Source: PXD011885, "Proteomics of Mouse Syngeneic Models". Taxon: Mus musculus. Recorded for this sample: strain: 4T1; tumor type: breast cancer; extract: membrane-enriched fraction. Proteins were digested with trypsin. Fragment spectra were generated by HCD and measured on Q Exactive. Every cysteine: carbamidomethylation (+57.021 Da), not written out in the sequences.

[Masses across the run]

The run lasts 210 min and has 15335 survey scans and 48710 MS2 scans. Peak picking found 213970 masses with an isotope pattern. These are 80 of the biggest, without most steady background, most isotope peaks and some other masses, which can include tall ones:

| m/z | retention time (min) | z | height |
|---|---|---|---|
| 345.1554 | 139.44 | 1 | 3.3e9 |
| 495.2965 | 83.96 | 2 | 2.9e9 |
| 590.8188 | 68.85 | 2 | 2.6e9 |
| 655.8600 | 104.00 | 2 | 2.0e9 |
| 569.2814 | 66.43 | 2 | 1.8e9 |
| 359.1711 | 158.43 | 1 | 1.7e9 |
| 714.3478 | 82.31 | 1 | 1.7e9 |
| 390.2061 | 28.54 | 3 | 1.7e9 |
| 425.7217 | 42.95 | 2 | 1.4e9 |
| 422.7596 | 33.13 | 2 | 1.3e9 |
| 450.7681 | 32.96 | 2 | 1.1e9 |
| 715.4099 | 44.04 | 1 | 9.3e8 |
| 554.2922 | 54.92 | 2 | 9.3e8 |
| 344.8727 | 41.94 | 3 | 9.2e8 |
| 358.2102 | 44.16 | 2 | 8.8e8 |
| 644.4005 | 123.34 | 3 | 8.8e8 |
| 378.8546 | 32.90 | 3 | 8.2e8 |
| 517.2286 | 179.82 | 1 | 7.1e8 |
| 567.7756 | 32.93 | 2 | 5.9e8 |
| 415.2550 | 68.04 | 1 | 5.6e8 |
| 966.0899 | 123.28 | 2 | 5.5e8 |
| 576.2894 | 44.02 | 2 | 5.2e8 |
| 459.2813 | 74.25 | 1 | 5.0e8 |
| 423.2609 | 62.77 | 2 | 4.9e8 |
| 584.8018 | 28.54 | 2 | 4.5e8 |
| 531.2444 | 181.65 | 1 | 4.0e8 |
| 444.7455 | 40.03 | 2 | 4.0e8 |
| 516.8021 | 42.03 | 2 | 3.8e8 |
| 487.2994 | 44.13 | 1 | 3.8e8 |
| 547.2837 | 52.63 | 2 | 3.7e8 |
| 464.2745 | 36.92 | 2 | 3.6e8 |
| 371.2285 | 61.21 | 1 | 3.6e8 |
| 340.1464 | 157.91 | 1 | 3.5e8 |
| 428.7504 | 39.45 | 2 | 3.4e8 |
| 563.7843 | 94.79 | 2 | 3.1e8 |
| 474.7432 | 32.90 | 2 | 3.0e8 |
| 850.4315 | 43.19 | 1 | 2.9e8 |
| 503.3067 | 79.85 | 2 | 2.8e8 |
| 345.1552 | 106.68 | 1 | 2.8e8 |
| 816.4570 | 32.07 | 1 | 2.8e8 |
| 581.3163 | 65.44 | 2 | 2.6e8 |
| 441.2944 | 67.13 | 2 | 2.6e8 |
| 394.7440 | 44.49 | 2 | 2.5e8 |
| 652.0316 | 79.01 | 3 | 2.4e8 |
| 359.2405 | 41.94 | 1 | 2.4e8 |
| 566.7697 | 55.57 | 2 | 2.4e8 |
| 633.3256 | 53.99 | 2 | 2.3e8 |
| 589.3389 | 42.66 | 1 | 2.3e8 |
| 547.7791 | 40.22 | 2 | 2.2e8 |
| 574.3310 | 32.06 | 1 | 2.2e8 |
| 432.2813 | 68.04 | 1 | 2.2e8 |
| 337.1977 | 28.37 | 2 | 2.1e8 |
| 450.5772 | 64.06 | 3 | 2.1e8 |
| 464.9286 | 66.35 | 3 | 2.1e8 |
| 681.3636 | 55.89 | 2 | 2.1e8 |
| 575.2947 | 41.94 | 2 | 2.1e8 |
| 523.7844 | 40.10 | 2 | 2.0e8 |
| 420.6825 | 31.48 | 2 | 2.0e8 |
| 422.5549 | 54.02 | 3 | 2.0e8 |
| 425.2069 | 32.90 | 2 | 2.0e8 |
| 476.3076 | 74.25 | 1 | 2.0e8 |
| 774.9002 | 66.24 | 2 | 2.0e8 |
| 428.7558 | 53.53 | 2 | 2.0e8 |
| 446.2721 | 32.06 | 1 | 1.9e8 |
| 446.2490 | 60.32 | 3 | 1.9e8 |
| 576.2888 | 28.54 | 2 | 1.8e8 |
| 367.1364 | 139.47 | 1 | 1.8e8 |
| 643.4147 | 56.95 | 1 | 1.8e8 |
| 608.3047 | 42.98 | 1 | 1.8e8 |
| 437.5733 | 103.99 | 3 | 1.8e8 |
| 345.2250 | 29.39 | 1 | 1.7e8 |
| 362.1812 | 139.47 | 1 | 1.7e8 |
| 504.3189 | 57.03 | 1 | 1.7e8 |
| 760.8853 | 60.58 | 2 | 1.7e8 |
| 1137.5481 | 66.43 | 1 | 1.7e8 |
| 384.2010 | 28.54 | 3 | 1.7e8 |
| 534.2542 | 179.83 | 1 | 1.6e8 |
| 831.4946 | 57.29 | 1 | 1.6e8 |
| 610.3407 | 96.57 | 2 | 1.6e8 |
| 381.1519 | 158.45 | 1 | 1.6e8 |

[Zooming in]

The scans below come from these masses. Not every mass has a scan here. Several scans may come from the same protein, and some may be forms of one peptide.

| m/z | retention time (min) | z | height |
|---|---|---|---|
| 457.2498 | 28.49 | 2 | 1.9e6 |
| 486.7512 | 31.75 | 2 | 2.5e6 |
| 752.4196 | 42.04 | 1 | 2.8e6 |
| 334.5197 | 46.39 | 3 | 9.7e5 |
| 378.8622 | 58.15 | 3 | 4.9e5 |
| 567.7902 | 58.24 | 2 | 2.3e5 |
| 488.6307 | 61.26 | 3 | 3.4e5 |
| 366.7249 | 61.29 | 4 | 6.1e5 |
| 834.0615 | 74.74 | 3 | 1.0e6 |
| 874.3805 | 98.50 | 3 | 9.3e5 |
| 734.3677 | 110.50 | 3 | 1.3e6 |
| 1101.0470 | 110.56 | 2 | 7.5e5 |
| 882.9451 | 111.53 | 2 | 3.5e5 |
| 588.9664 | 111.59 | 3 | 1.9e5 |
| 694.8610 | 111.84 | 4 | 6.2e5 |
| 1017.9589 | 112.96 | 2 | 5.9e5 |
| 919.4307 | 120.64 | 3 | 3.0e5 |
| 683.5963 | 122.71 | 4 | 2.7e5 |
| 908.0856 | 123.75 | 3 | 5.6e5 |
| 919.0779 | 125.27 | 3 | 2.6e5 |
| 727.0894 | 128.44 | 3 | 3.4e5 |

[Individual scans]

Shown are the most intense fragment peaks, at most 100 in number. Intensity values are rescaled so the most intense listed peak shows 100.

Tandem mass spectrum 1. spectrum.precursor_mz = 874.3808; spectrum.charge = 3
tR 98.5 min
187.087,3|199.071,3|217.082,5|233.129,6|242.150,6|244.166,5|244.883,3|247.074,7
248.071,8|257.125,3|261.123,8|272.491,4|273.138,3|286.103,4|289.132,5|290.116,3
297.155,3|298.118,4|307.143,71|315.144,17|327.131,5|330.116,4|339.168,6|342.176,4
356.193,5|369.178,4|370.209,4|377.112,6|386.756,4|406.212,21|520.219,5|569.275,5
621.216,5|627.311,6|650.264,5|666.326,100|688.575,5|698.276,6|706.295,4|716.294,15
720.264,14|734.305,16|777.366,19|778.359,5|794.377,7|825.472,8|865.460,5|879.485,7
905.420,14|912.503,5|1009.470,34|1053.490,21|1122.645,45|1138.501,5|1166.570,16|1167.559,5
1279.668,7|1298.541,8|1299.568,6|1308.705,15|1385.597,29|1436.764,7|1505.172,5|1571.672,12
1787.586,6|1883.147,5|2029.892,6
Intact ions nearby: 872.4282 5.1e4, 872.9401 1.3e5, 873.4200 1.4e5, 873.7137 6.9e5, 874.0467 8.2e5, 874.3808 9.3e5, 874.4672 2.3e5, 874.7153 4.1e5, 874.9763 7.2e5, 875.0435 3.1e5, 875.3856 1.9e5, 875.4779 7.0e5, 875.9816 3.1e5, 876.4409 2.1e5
What it could be:
- MDTESGLWQSVSCESQQPYVCK at M+2 | 99%
Ions assigned:
199.07,int DT-H2O
217.08,int DT
233.13,int PY-CO
247.07,b2
248.07,int SC
257.13,int QQ
261.12,int PY
289.13,y2-H2O
290.12,y2-NH3
307.14,y2
315.14,int WQ
330.12,b3-H2O
377.11,int SCE
406.21,y3
520.22,int PYVC
569.28,y4
621.22,b6
666.33,y5
716.29,b7-H2O
734.31,b7
777.37,y6-NH3
794.38,y6
905.42,y7-NH3
1009.47,y8
1138.50,y9
1298.54,y10
1385.60,y11
1571.67,y13

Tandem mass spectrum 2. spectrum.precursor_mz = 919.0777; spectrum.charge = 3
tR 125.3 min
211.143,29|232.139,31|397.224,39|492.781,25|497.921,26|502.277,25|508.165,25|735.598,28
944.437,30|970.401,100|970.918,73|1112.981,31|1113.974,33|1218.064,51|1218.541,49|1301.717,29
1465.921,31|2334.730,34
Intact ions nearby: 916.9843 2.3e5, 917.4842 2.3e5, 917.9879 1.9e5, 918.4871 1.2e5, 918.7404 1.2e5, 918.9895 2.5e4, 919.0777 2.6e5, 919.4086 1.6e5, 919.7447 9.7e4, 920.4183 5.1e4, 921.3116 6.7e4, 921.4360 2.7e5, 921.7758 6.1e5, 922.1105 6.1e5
What it could be:
- DGFPLWVGLSSHDGSESSFEWSDGR at M+1 | 60%
- something unlisted | 40%
Ions assigned:
232.14,y2
397.22,int PLW
970.40,y18++
1112.98,y20++
1218.06,y22++

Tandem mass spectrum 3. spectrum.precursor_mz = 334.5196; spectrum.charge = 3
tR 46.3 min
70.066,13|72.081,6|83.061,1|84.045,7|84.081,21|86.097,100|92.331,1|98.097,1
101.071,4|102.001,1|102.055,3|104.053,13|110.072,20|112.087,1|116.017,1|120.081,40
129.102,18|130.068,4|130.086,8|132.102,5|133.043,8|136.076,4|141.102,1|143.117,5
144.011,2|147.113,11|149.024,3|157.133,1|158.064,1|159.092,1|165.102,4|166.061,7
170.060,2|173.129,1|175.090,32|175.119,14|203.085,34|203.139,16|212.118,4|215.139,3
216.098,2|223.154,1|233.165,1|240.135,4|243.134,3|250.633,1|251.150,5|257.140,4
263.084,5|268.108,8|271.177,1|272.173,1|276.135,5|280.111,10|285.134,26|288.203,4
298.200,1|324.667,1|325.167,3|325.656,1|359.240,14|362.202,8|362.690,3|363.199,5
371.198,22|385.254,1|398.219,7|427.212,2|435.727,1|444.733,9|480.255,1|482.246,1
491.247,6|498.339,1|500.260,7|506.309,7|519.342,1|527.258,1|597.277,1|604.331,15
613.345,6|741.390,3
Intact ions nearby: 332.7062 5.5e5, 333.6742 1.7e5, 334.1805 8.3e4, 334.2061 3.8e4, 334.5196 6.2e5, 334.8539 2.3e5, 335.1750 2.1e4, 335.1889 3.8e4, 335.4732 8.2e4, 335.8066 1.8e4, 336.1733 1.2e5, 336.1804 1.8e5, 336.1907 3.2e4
What it could be:
- LFHLESQK | 99%
Ions assigned:
84.05,immonium E-H2O
84.08,immonium K-NH3
86.10,immonium L/I
101.07,immonium Q
102.06,immonium E
110.07,immonium H
120.08,immonium F
129.10,y1-H2O
130.09,y1-NH3
147.11,y1
215.14,int LE-CO
216.10,int SQ
223.15,int HL-CO
233.17,a2
243.13,int LE
251.15,int HL
257.14,int FH-CO
285.13,int FH
362.20,y3
371.20,y6++
398.22,b3
435.73,y7-H2O++
444.73,y7++
491.25,y4
527.26,int FHLE
604.33,y5
741.39,y6

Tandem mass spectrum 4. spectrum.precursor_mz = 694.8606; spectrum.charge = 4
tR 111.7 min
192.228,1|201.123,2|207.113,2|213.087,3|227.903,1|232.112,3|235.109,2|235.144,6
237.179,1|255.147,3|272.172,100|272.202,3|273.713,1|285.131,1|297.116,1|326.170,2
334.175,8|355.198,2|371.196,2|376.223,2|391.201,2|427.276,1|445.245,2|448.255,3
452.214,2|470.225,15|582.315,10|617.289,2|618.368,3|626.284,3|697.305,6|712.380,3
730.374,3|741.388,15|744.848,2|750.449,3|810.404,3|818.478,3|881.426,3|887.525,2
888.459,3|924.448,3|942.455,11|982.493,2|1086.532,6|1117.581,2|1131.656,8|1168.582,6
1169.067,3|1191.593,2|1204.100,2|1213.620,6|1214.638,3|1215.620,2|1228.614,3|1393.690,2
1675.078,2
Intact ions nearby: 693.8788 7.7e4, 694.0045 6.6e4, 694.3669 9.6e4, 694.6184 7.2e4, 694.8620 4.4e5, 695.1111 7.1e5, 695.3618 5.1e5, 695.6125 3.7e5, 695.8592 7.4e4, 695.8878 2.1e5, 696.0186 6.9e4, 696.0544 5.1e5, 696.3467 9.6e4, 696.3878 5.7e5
What it could be:
- VAYVQLAHGQTFTFPDLFPEKDPR | 60%
- something unlisted | 40%
Ions assigned:
207.11,int AY-CO
213.09,int PD
235.11,int AY
255.15,y2-NH3
272.17,y2
326.17,int PDL
334.18,b3
355.20,int PEK
371.20,y6++
391.20,int YVQ
470.23,int PEKD
741.39,y6
888.46,y7
1213.62,y10

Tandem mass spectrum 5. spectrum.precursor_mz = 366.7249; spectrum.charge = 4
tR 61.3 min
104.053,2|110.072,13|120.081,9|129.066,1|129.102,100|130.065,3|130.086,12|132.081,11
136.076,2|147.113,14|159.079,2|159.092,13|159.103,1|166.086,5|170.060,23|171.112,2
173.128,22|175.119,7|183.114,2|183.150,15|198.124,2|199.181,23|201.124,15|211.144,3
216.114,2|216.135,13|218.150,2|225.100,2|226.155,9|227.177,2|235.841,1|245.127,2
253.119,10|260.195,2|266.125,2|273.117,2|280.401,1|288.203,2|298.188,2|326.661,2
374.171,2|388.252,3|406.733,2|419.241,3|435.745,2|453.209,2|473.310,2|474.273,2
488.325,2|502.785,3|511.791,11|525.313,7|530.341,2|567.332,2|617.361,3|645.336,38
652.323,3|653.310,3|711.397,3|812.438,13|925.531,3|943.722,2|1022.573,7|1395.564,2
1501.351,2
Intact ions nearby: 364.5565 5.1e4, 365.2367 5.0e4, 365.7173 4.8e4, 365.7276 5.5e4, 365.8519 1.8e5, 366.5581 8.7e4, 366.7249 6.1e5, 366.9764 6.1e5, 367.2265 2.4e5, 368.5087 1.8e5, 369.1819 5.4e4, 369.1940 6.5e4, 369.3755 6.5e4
What it could be:
- IISKPLTWHGALK | 99%
Ions assigned:
110.07,immonium H
129.10,y1-H2O
130.09,y1-NH3
147.11,y1
159.09,immonium W
199.18,a2
227.18,b2
260.20,y2
266.13,int HGA
388.25,y4
502.79,y9-H2O++
511.79,y9++
525.31,y5
567.33,b10++
711.40,y6
812.44,y7
925.53,y8
1022.57,y9

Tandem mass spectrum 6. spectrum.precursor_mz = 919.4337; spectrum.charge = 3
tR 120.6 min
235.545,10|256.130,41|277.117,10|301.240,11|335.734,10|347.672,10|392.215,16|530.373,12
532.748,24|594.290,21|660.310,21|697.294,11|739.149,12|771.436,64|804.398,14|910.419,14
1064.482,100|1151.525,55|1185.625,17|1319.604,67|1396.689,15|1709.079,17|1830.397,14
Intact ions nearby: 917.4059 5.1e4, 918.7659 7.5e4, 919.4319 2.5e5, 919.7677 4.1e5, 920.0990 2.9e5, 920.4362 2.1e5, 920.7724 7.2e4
What it could be:
- QAVTFSNWNFLEPASPGGCVAMSTGK | 60%
- something unlisted | 40%
Ions assigned:
256.13,int PAS
392.22,y4
532.75,y11++
594.29,y6
660.31,y14++
910.42,y9
1064.48,y11
1151.53,y12
1319.60,y14

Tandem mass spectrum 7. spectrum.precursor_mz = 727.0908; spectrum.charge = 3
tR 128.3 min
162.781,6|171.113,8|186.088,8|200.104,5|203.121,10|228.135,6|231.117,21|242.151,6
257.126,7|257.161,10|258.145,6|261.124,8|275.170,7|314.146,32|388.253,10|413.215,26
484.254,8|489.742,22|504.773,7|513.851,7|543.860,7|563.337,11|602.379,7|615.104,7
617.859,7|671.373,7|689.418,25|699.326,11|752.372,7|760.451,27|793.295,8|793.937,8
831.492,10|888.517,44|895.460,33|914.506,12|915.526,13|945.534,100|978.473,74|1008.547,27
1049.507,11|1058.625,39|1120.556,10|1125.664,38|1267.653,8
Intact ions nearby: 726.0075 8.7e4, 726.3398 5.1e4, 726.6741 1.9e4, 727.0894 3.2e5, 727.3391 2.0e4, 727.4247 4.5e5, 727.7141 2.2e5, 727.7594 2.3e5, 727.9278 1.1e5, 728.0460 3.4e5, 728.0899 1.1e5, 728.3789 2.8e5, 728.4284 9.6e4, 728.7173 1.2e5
What it could be:
- NAQVAQSPVLLLGGAASTLLQK | 99%
Ions assigned:
186.09,b2
200.10,int AQ
228.14,int QV
257.13,int GGAA
257.16,y2-H2O
258.15,y2-NH3
275.17,y2
314.15,b3
388.25,y3
413.22,b4
484.25,b5
602.38,y5
689.42,y6
760.45,y7
831.49,y8
888.52,y9
895.46,b9
945.53,y10
1008.55,b10
1058.63,y11
Likely also present: AVAAELPYVFAAPESFEELK (3+, m/z 727.71): b2 171.11, b3 242.15, y8 978.47, y9 1049.51, y10 1120.56

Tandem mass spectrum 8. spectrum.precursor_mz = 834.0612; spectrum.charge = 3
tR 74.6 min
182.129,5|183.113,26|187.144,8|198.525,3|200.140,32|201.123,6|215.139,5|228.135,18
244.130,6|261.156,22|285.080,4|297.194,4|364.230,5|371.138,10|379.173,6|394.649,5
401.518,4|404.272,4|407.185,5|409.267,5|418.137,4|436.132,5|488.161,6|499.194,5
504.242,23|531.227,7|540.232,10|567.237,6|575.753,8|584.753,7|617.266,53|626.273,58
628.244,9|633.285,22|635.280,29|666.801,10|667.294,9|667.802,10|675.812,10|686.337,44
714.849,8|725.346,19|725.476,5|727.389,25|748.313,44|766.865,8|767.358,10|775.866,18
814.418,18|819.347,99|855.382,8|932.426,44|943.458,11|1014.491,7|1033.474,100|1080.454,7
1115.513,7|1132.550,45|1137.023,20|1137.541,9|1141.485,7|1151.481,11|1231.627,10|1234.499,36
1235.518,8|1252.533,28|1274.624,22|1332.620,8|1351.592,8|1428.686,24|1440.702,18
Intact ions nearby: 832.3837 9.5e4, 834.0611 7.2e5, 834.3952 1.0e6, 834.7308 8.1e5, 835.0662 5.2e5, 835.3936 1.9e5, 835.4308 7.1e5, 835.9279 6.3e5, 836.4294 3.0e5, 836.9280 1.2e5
What it could be:
- QVCQELDHSATVVTIADENENK | 99%
Ions assigned:
183.11,int TV-H2O
187.14,int TI-CO
200.14,a2
201.12,int TV
215.14,int TI
228.14,b2
244.13,y2-NH3
261.16,y2
371.14,b3-NH3
418.14,int CQE
488.16,int DENE
499.19,b4-NH3
504.24,y4
531.23,int CQEL
540.23,b9-H2O++
575.75,b10-H2O++
584.75,b10++
626.27,b11-H2O++
628.24,b5-NH3
633.29,y5
635.28,b11++
675.81,b12-H2O++
725.35,b13-H2O++
748.31,y6
775.87,b14-H2O++
819.35,y7
932.43,y8
1033.47,y9
1080.45,b9-NH3
1115.51,y10-NH3
1132.55,y10
1137.02,y20++
1151.48,b10-NH3
1231.63,y11
1252.53,b11-NH3
1351.59,b12-NH3

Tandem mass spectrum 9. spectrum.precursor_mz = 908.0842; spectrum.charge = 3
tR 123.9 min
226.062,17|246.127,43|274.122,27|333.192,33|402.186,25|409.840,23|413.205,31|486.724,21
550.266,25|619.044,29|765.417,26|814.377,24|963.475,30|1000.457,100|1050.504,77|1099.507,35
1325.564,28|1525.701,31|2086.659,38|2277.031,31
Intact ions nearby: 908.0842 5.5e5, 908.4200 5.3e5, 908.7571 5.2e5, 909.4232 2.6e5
What it could be:
- CIQPLSDWVVAQDCSGTNNMLWK | 90%
Ions assigned:
246.13,a2
274.12,b2
333.19,y2
402.19,b3
413.21,int PLSD
814.38,b7
963.48,y8
1000.46,b8
1050.50,y9
1325.56,y11

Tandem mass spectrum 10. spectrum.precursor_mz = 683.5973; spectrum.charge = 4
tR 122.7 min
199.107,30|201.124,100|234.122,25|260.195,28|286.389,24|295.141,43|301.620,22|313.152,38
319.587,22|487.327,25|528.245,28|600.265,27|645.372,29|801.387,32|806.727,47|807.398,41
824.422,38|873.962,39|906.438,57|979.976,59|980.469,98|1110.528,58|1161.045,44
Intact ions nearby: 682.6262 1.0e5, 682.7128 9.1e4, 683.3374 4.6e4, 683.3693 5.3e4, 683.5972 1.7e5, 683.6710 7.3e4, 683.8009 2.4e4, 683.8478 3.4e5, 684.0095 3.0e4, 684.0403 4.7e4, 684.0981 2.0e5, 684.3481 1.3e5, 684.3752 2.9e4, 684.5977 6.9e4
What it could be:
- LSIPTNFFDDESHFHCALILNLK | 90%
Ions assigned:
199.11,int PT
201.12,b2
260.20,y2
295.14,int PTN-H2O
313.15,int PTN
487.33,y4
806.73,y20+++
906.44,y15++
979.98,y16++
980.47,y16++ M+1
1110.53,y18++
1161.05,y19++

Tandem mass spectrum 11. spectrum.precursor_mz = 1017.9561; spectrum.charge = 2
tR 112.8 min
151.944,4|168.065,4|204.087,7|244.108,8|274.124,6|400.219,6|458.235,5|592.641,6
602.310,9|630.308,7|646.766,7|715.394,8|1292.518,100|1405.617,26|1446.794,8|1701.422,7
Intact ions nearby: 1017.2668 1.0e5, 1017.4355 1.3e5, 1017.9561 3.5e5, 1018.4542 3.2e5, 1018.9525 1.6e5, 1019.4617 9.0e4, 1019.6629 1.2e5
What it could be:
- WGICLLPESGCEGNWEK | 60%
- something unlisted | 40%
Ions assigned:
244.11,b2
274.12,int IC
602.31,a5
630.31,b5
646.77,y11++
1292.52,y11
1405.62,y12

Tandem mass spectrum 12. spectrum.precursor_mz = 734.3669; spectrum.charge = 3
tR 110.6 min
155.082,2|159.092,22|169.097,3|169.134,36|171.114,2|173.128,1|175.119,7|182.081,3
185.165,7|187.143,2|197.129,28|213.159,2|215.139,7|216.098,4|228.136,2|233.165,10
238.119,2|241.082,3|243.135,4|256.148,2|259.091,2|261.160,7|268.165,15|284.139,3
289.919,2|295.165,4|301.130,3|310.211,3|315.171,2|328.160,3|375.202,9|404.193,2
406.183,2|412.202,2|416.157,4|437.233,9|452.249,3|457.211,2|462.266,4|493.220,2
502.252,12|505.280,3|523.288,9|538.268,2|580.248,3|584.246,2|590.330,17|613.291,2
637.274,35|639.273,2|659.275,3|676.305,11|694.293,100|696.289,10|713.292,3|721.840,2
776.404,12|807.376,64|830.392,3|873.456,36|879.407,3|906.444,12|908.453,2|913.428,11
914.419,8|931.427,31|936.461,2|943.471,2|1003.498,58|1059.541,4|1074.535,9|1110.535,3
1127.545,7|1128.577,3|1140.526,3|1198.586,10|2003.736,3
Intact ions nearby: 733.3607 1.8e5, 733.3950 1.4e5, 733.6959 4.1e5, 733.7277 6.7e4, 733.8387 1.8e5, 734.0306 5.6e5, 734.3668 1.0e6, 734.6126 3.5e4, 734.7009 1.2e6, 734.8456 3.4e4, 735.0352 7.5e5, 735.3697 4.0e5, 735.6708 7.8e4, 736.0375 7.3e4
What it could be:
- FLNWDPGTPVAPVIGGSSCAR | 99%
Ions assigned:
155.08,int PG
159.09,immonium W
169.10,int AP
169.13,int PV-CO
171.11,int VA
175.12,y1
185.17,int VI-CO
197.13,int PV
213.16,int VI
228.14,int LN
233.17,a2
261.16,b2
268.17,int PVA
301.13,int NW
310.21,int PVI
375.20,b3
404.19,y8++
406.18,y3
416.16,int NWD
452.25,int PGTPV
493.22,y4
502.25,y10++
523.29,int PGTPVA
580.25,y5
637.27,y6
659.28,b5-NH3
676.31,b5
694.29,y7
807.38,y8
906.44,y9
913.43,b8-H2O
931.43,b8
1003.50,y10
1074.54,y11
1110.54,b10-NH3
1127.55,b10
1198.59,b11

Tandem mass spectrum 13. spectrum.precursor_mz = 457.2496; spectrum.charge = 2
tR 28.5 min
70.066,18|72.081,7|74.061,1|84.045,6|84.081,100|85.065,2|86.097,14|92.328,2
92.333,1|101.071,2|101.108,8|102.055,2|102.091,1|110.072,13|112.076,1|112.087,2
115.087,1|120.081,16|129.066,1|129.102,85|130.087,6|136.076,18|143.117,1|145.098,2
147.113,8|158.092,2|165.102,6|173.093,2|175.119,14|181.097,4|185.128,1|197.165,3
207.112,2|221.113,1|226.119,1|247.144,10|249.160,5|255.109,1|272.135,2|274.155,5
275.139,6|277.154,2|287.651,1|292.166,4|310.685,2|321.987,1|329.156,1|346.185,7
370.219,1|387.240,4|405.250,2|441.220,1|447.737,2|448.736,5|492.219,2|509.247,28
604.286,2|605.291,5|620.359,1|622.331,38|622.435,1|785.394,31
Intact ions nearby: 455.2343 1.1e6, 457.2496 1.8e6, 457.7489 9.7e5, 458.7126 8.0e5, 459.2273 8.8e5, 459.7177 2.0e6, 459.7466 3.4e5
What it could be:
- KYIYGNR | 99%
Ions assigned:
84.08,immonium K-NH3
86.10,immonium L/I
101.11,a1
112.09,immonium R-NH3
136.08,immonium Y
158.09,y1-NH3
175.12,y1
272.14,y2-NH3
274.16,b2-H2O
275.14,b2-NH3
292.17,b2
329.16,y3-NH3
346.19,y3
387.24,b3-H2O
405.25,b3
448.74,precursor-NH3++
492.22,y4-NH3
509.25,y4
622.33,y5
785.39,y6

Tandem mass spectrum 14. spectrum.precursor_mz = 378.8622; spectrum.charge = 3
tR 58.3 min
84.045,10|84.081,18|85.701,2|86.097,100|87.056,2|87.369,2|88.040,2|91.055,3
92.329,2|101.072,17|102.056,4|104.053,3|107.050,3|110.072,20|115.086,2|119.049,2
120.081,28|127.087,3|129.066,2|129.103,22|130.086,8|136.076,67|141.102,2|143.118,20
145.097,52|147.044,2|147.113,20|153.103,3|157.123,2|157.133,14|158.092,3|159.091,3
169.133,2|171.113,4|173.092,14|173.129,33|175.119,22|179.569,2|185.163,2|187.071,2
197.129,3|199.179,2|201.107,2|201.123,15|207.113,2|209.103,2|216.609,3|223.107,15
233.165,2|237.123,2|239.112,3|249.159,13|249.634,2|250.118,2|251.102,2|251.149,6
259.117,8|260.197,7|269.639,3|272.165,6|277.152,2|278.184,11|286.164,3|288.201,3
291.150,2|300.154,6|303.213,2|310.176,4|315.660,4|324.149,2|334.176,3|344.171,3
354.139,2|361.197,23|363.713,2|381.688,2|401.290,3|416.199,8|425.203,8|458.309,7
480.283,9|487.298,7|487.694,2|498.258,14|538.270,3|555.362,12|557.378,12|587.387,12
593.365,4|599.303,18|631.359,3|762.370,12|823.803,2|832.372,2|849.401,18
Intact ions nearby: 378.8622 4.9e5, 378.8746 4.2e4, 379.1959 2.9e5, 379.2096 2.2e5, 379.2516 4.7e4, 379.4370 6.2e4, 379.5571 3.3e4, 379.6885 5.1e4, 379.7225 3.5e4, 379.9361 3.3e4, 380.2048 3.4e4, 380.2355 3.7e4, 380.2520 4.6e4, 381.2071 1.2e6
What it could be:
- TALSYTHWR | 99%
Ions assigned:
86.10,immonium L/I
110.07,immonium H
136.08,immonium Y
145.10,a2
158.09,y1-NH3
159.09,immonium W
173.09,b2
173.13,int LS-CO
175.12,y1
201.12,int LS
223.11,int SY-CO
239.11,int TH
249.63,y3++
251.10,int SY
291.15,y4-H2O++
300.15,y4++
344.17,y2-NH3
361.20,y2
381.69,y5++
416.20,y6-H2O++
425.20,y6++
498.26,y3
599.30,y4
762.37,y5
832.37,y6-NH3
849.40,y6

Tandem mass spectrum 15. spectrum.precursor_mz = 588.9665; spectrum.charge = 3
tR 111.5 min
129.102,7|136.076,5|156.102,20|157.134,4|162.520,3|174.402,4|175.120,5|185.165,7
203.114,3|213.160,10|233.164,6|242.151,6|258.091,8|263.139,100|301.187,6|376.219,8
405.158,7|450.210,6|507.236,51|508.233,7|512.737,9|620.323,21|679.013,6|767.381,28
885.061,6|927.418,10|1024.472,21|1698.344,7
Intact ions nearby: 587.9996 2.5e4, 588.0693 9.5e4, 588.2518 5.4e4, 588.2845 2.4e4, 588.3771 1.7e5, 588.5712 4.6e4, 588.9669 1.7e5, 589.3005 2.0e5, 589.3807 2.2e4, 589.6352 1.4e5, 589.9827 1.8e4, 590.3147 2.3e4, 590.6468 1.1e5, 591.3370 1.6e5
What it could be:
- AAVETLGVPCFLGGMSR | 99%
Ions assigned:
175.12,y1
242.15,b3
258.09,int PC
405.16,int PCF
450.21,y4
507.24,y5
512.74,y9++
620.32,y6
767.38,y7
927.42,y8
1024.47,y9

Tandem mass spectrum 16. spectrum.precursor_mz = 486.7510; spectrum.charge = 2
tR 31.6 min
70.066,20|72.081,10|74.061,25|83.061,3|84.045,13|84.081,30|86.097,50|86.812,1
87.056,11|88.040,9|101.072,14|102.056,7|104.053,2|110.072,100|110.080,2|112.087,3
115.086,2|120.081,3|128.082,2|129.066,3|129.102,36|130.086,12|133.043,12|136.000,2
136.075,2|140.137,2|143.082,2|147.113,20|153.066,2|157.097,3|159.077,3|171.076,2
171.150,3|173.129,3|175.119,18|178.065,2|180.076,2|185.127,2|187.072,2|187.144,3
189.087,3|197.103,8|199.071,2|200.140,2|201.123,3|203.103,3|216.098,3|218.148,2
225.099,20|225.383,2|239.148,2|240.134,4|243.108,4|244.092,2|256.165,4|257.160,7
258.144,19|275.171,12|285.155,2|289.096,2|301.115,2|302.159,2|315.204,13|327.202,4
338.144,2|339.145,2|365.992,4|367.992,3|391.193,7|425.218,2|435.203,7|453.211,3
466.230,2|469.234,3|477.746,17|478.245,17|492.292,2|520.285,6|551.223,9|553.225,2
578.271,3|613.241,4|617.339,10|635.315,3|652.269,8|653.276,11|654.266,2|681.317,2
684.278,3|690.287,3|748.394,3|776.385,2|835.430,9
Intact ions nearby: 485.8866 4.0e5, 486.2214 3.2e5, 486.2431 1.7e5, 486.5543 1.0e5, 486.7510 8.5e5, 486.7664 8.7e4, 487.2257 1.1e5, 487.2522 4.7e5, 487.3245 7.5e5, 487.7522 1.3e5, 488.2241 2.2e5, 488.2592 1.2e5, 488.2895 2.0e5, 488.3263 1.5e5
What it could be:
- HSLSLCQK | 99%
Ions assigned:
84.05,immonium Q-NH3
84.08,immonium K-NH3
86.10,immonium L/I
101.07,immonium Q
110.07,immonium H
129.10,y1-H2O
130.09,y1-NH3
133.04,immonium C(cam)
147.11,y1
173.13,int SL-CO
197.10,a2
201.12,int SL
225.10,b2
257.16,y2-H2O
258.14,y2-NH3
275.17,y2
289.10,int CQ
425.22,b4
435.20,y3
477.75,precursor-H2O++
478.25,precursor-NH3++
520.29,b5-H2O
635.32,y5
748.39,y6
835.43,y7

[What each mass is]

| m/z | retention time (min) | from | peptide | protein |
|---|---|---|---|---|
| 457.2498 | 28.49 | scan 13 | KYIYGNR | Gpa33 |
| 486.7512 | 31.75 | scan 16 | HSLSLCQK | Ly75 |
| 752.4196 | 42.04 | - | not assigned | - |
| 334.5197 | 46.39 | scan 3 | LFHLESQK | Ly75 |
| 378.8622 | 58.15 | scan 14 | TALSYTHWR | Ly75 |
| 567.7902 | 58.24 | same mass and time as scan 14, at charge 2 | TALSYTHWR | Ly75 |
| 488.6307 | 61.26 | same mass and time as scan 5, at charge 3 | IISKPLTWHGALK | Ly75 |
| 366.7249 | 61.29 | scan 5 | IISKPLTWHGALK | Ly75 |
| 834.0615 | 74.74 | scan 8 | QVCQELDHSATVVTIADENENK | Ly75 |
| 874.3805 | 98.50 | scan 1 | MDTESGLWQSVSCESQQPYVCK at M+2 | Ly75 |
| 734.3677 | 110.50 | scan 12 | FLNWDPGTPVAPVIGGSSCAR | Ly75 |
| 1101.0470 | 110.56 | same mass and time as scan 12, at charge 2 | FLNWDPGTPVAPVIGGSSCAR | Ly75 |
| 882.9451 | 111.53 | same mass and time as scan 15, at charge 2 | AAVETLGVPCFLGGMSR | Ilvbl |
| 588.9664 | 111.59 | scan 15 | AAVETLGVPCFLGGMSR | Ilvbl |
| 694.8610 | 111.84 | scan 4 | VAYVQLAHGQTFTFPDLFPEKDPR (uncertain) | Mrpl23, if the peptide is right |
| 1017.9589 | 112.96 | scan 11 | WGICLLPESGCEGNWEK (uncertain) | Ly75, if the peptide is right |
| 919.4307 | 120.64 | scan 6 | QAVTFSNWNFLEPASPGGCVAMSTGK (uncertain) | Ly75, if the peptide is right |
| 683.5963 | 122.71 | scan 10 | LSIPTNFFDDESHFHCALILNLK | Ly75 |
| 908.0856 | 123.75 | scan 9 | CIQPLSDWVVAQDCSGTNNMLWK | Ly75 |
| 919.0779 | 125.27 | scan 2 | DGFPLWVGLSSHDGSESSFEWSDGR at M+1 (uncertain) | Ly75, if the peptide is right |
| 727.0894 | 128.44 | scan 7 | NAQVAQSPVLLLGGAASTLLQK | Ilvbl |

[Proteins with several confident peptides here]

- Scans 1, 3, 5, 8, 9, 10, 12, 14 and 16: 9 peptides of Lymphocyte antigen 75 (Ly75, Q60767). These scans cover residues 46-68, 75-82, 299-341, 1046-1068, 1085-1092, 1118-1130, 1330-1338 and 1562-1583 of its 1723 residues. Scans 2, 6 and 11 may belong here too.
- Scans 7 and 15: 2 peptides of 2-hydroxyacyl-CoA lyase 2 (Ilvbl, Q8BU33). These scans cover residues 135-156 and 306-322 of its 632 residues.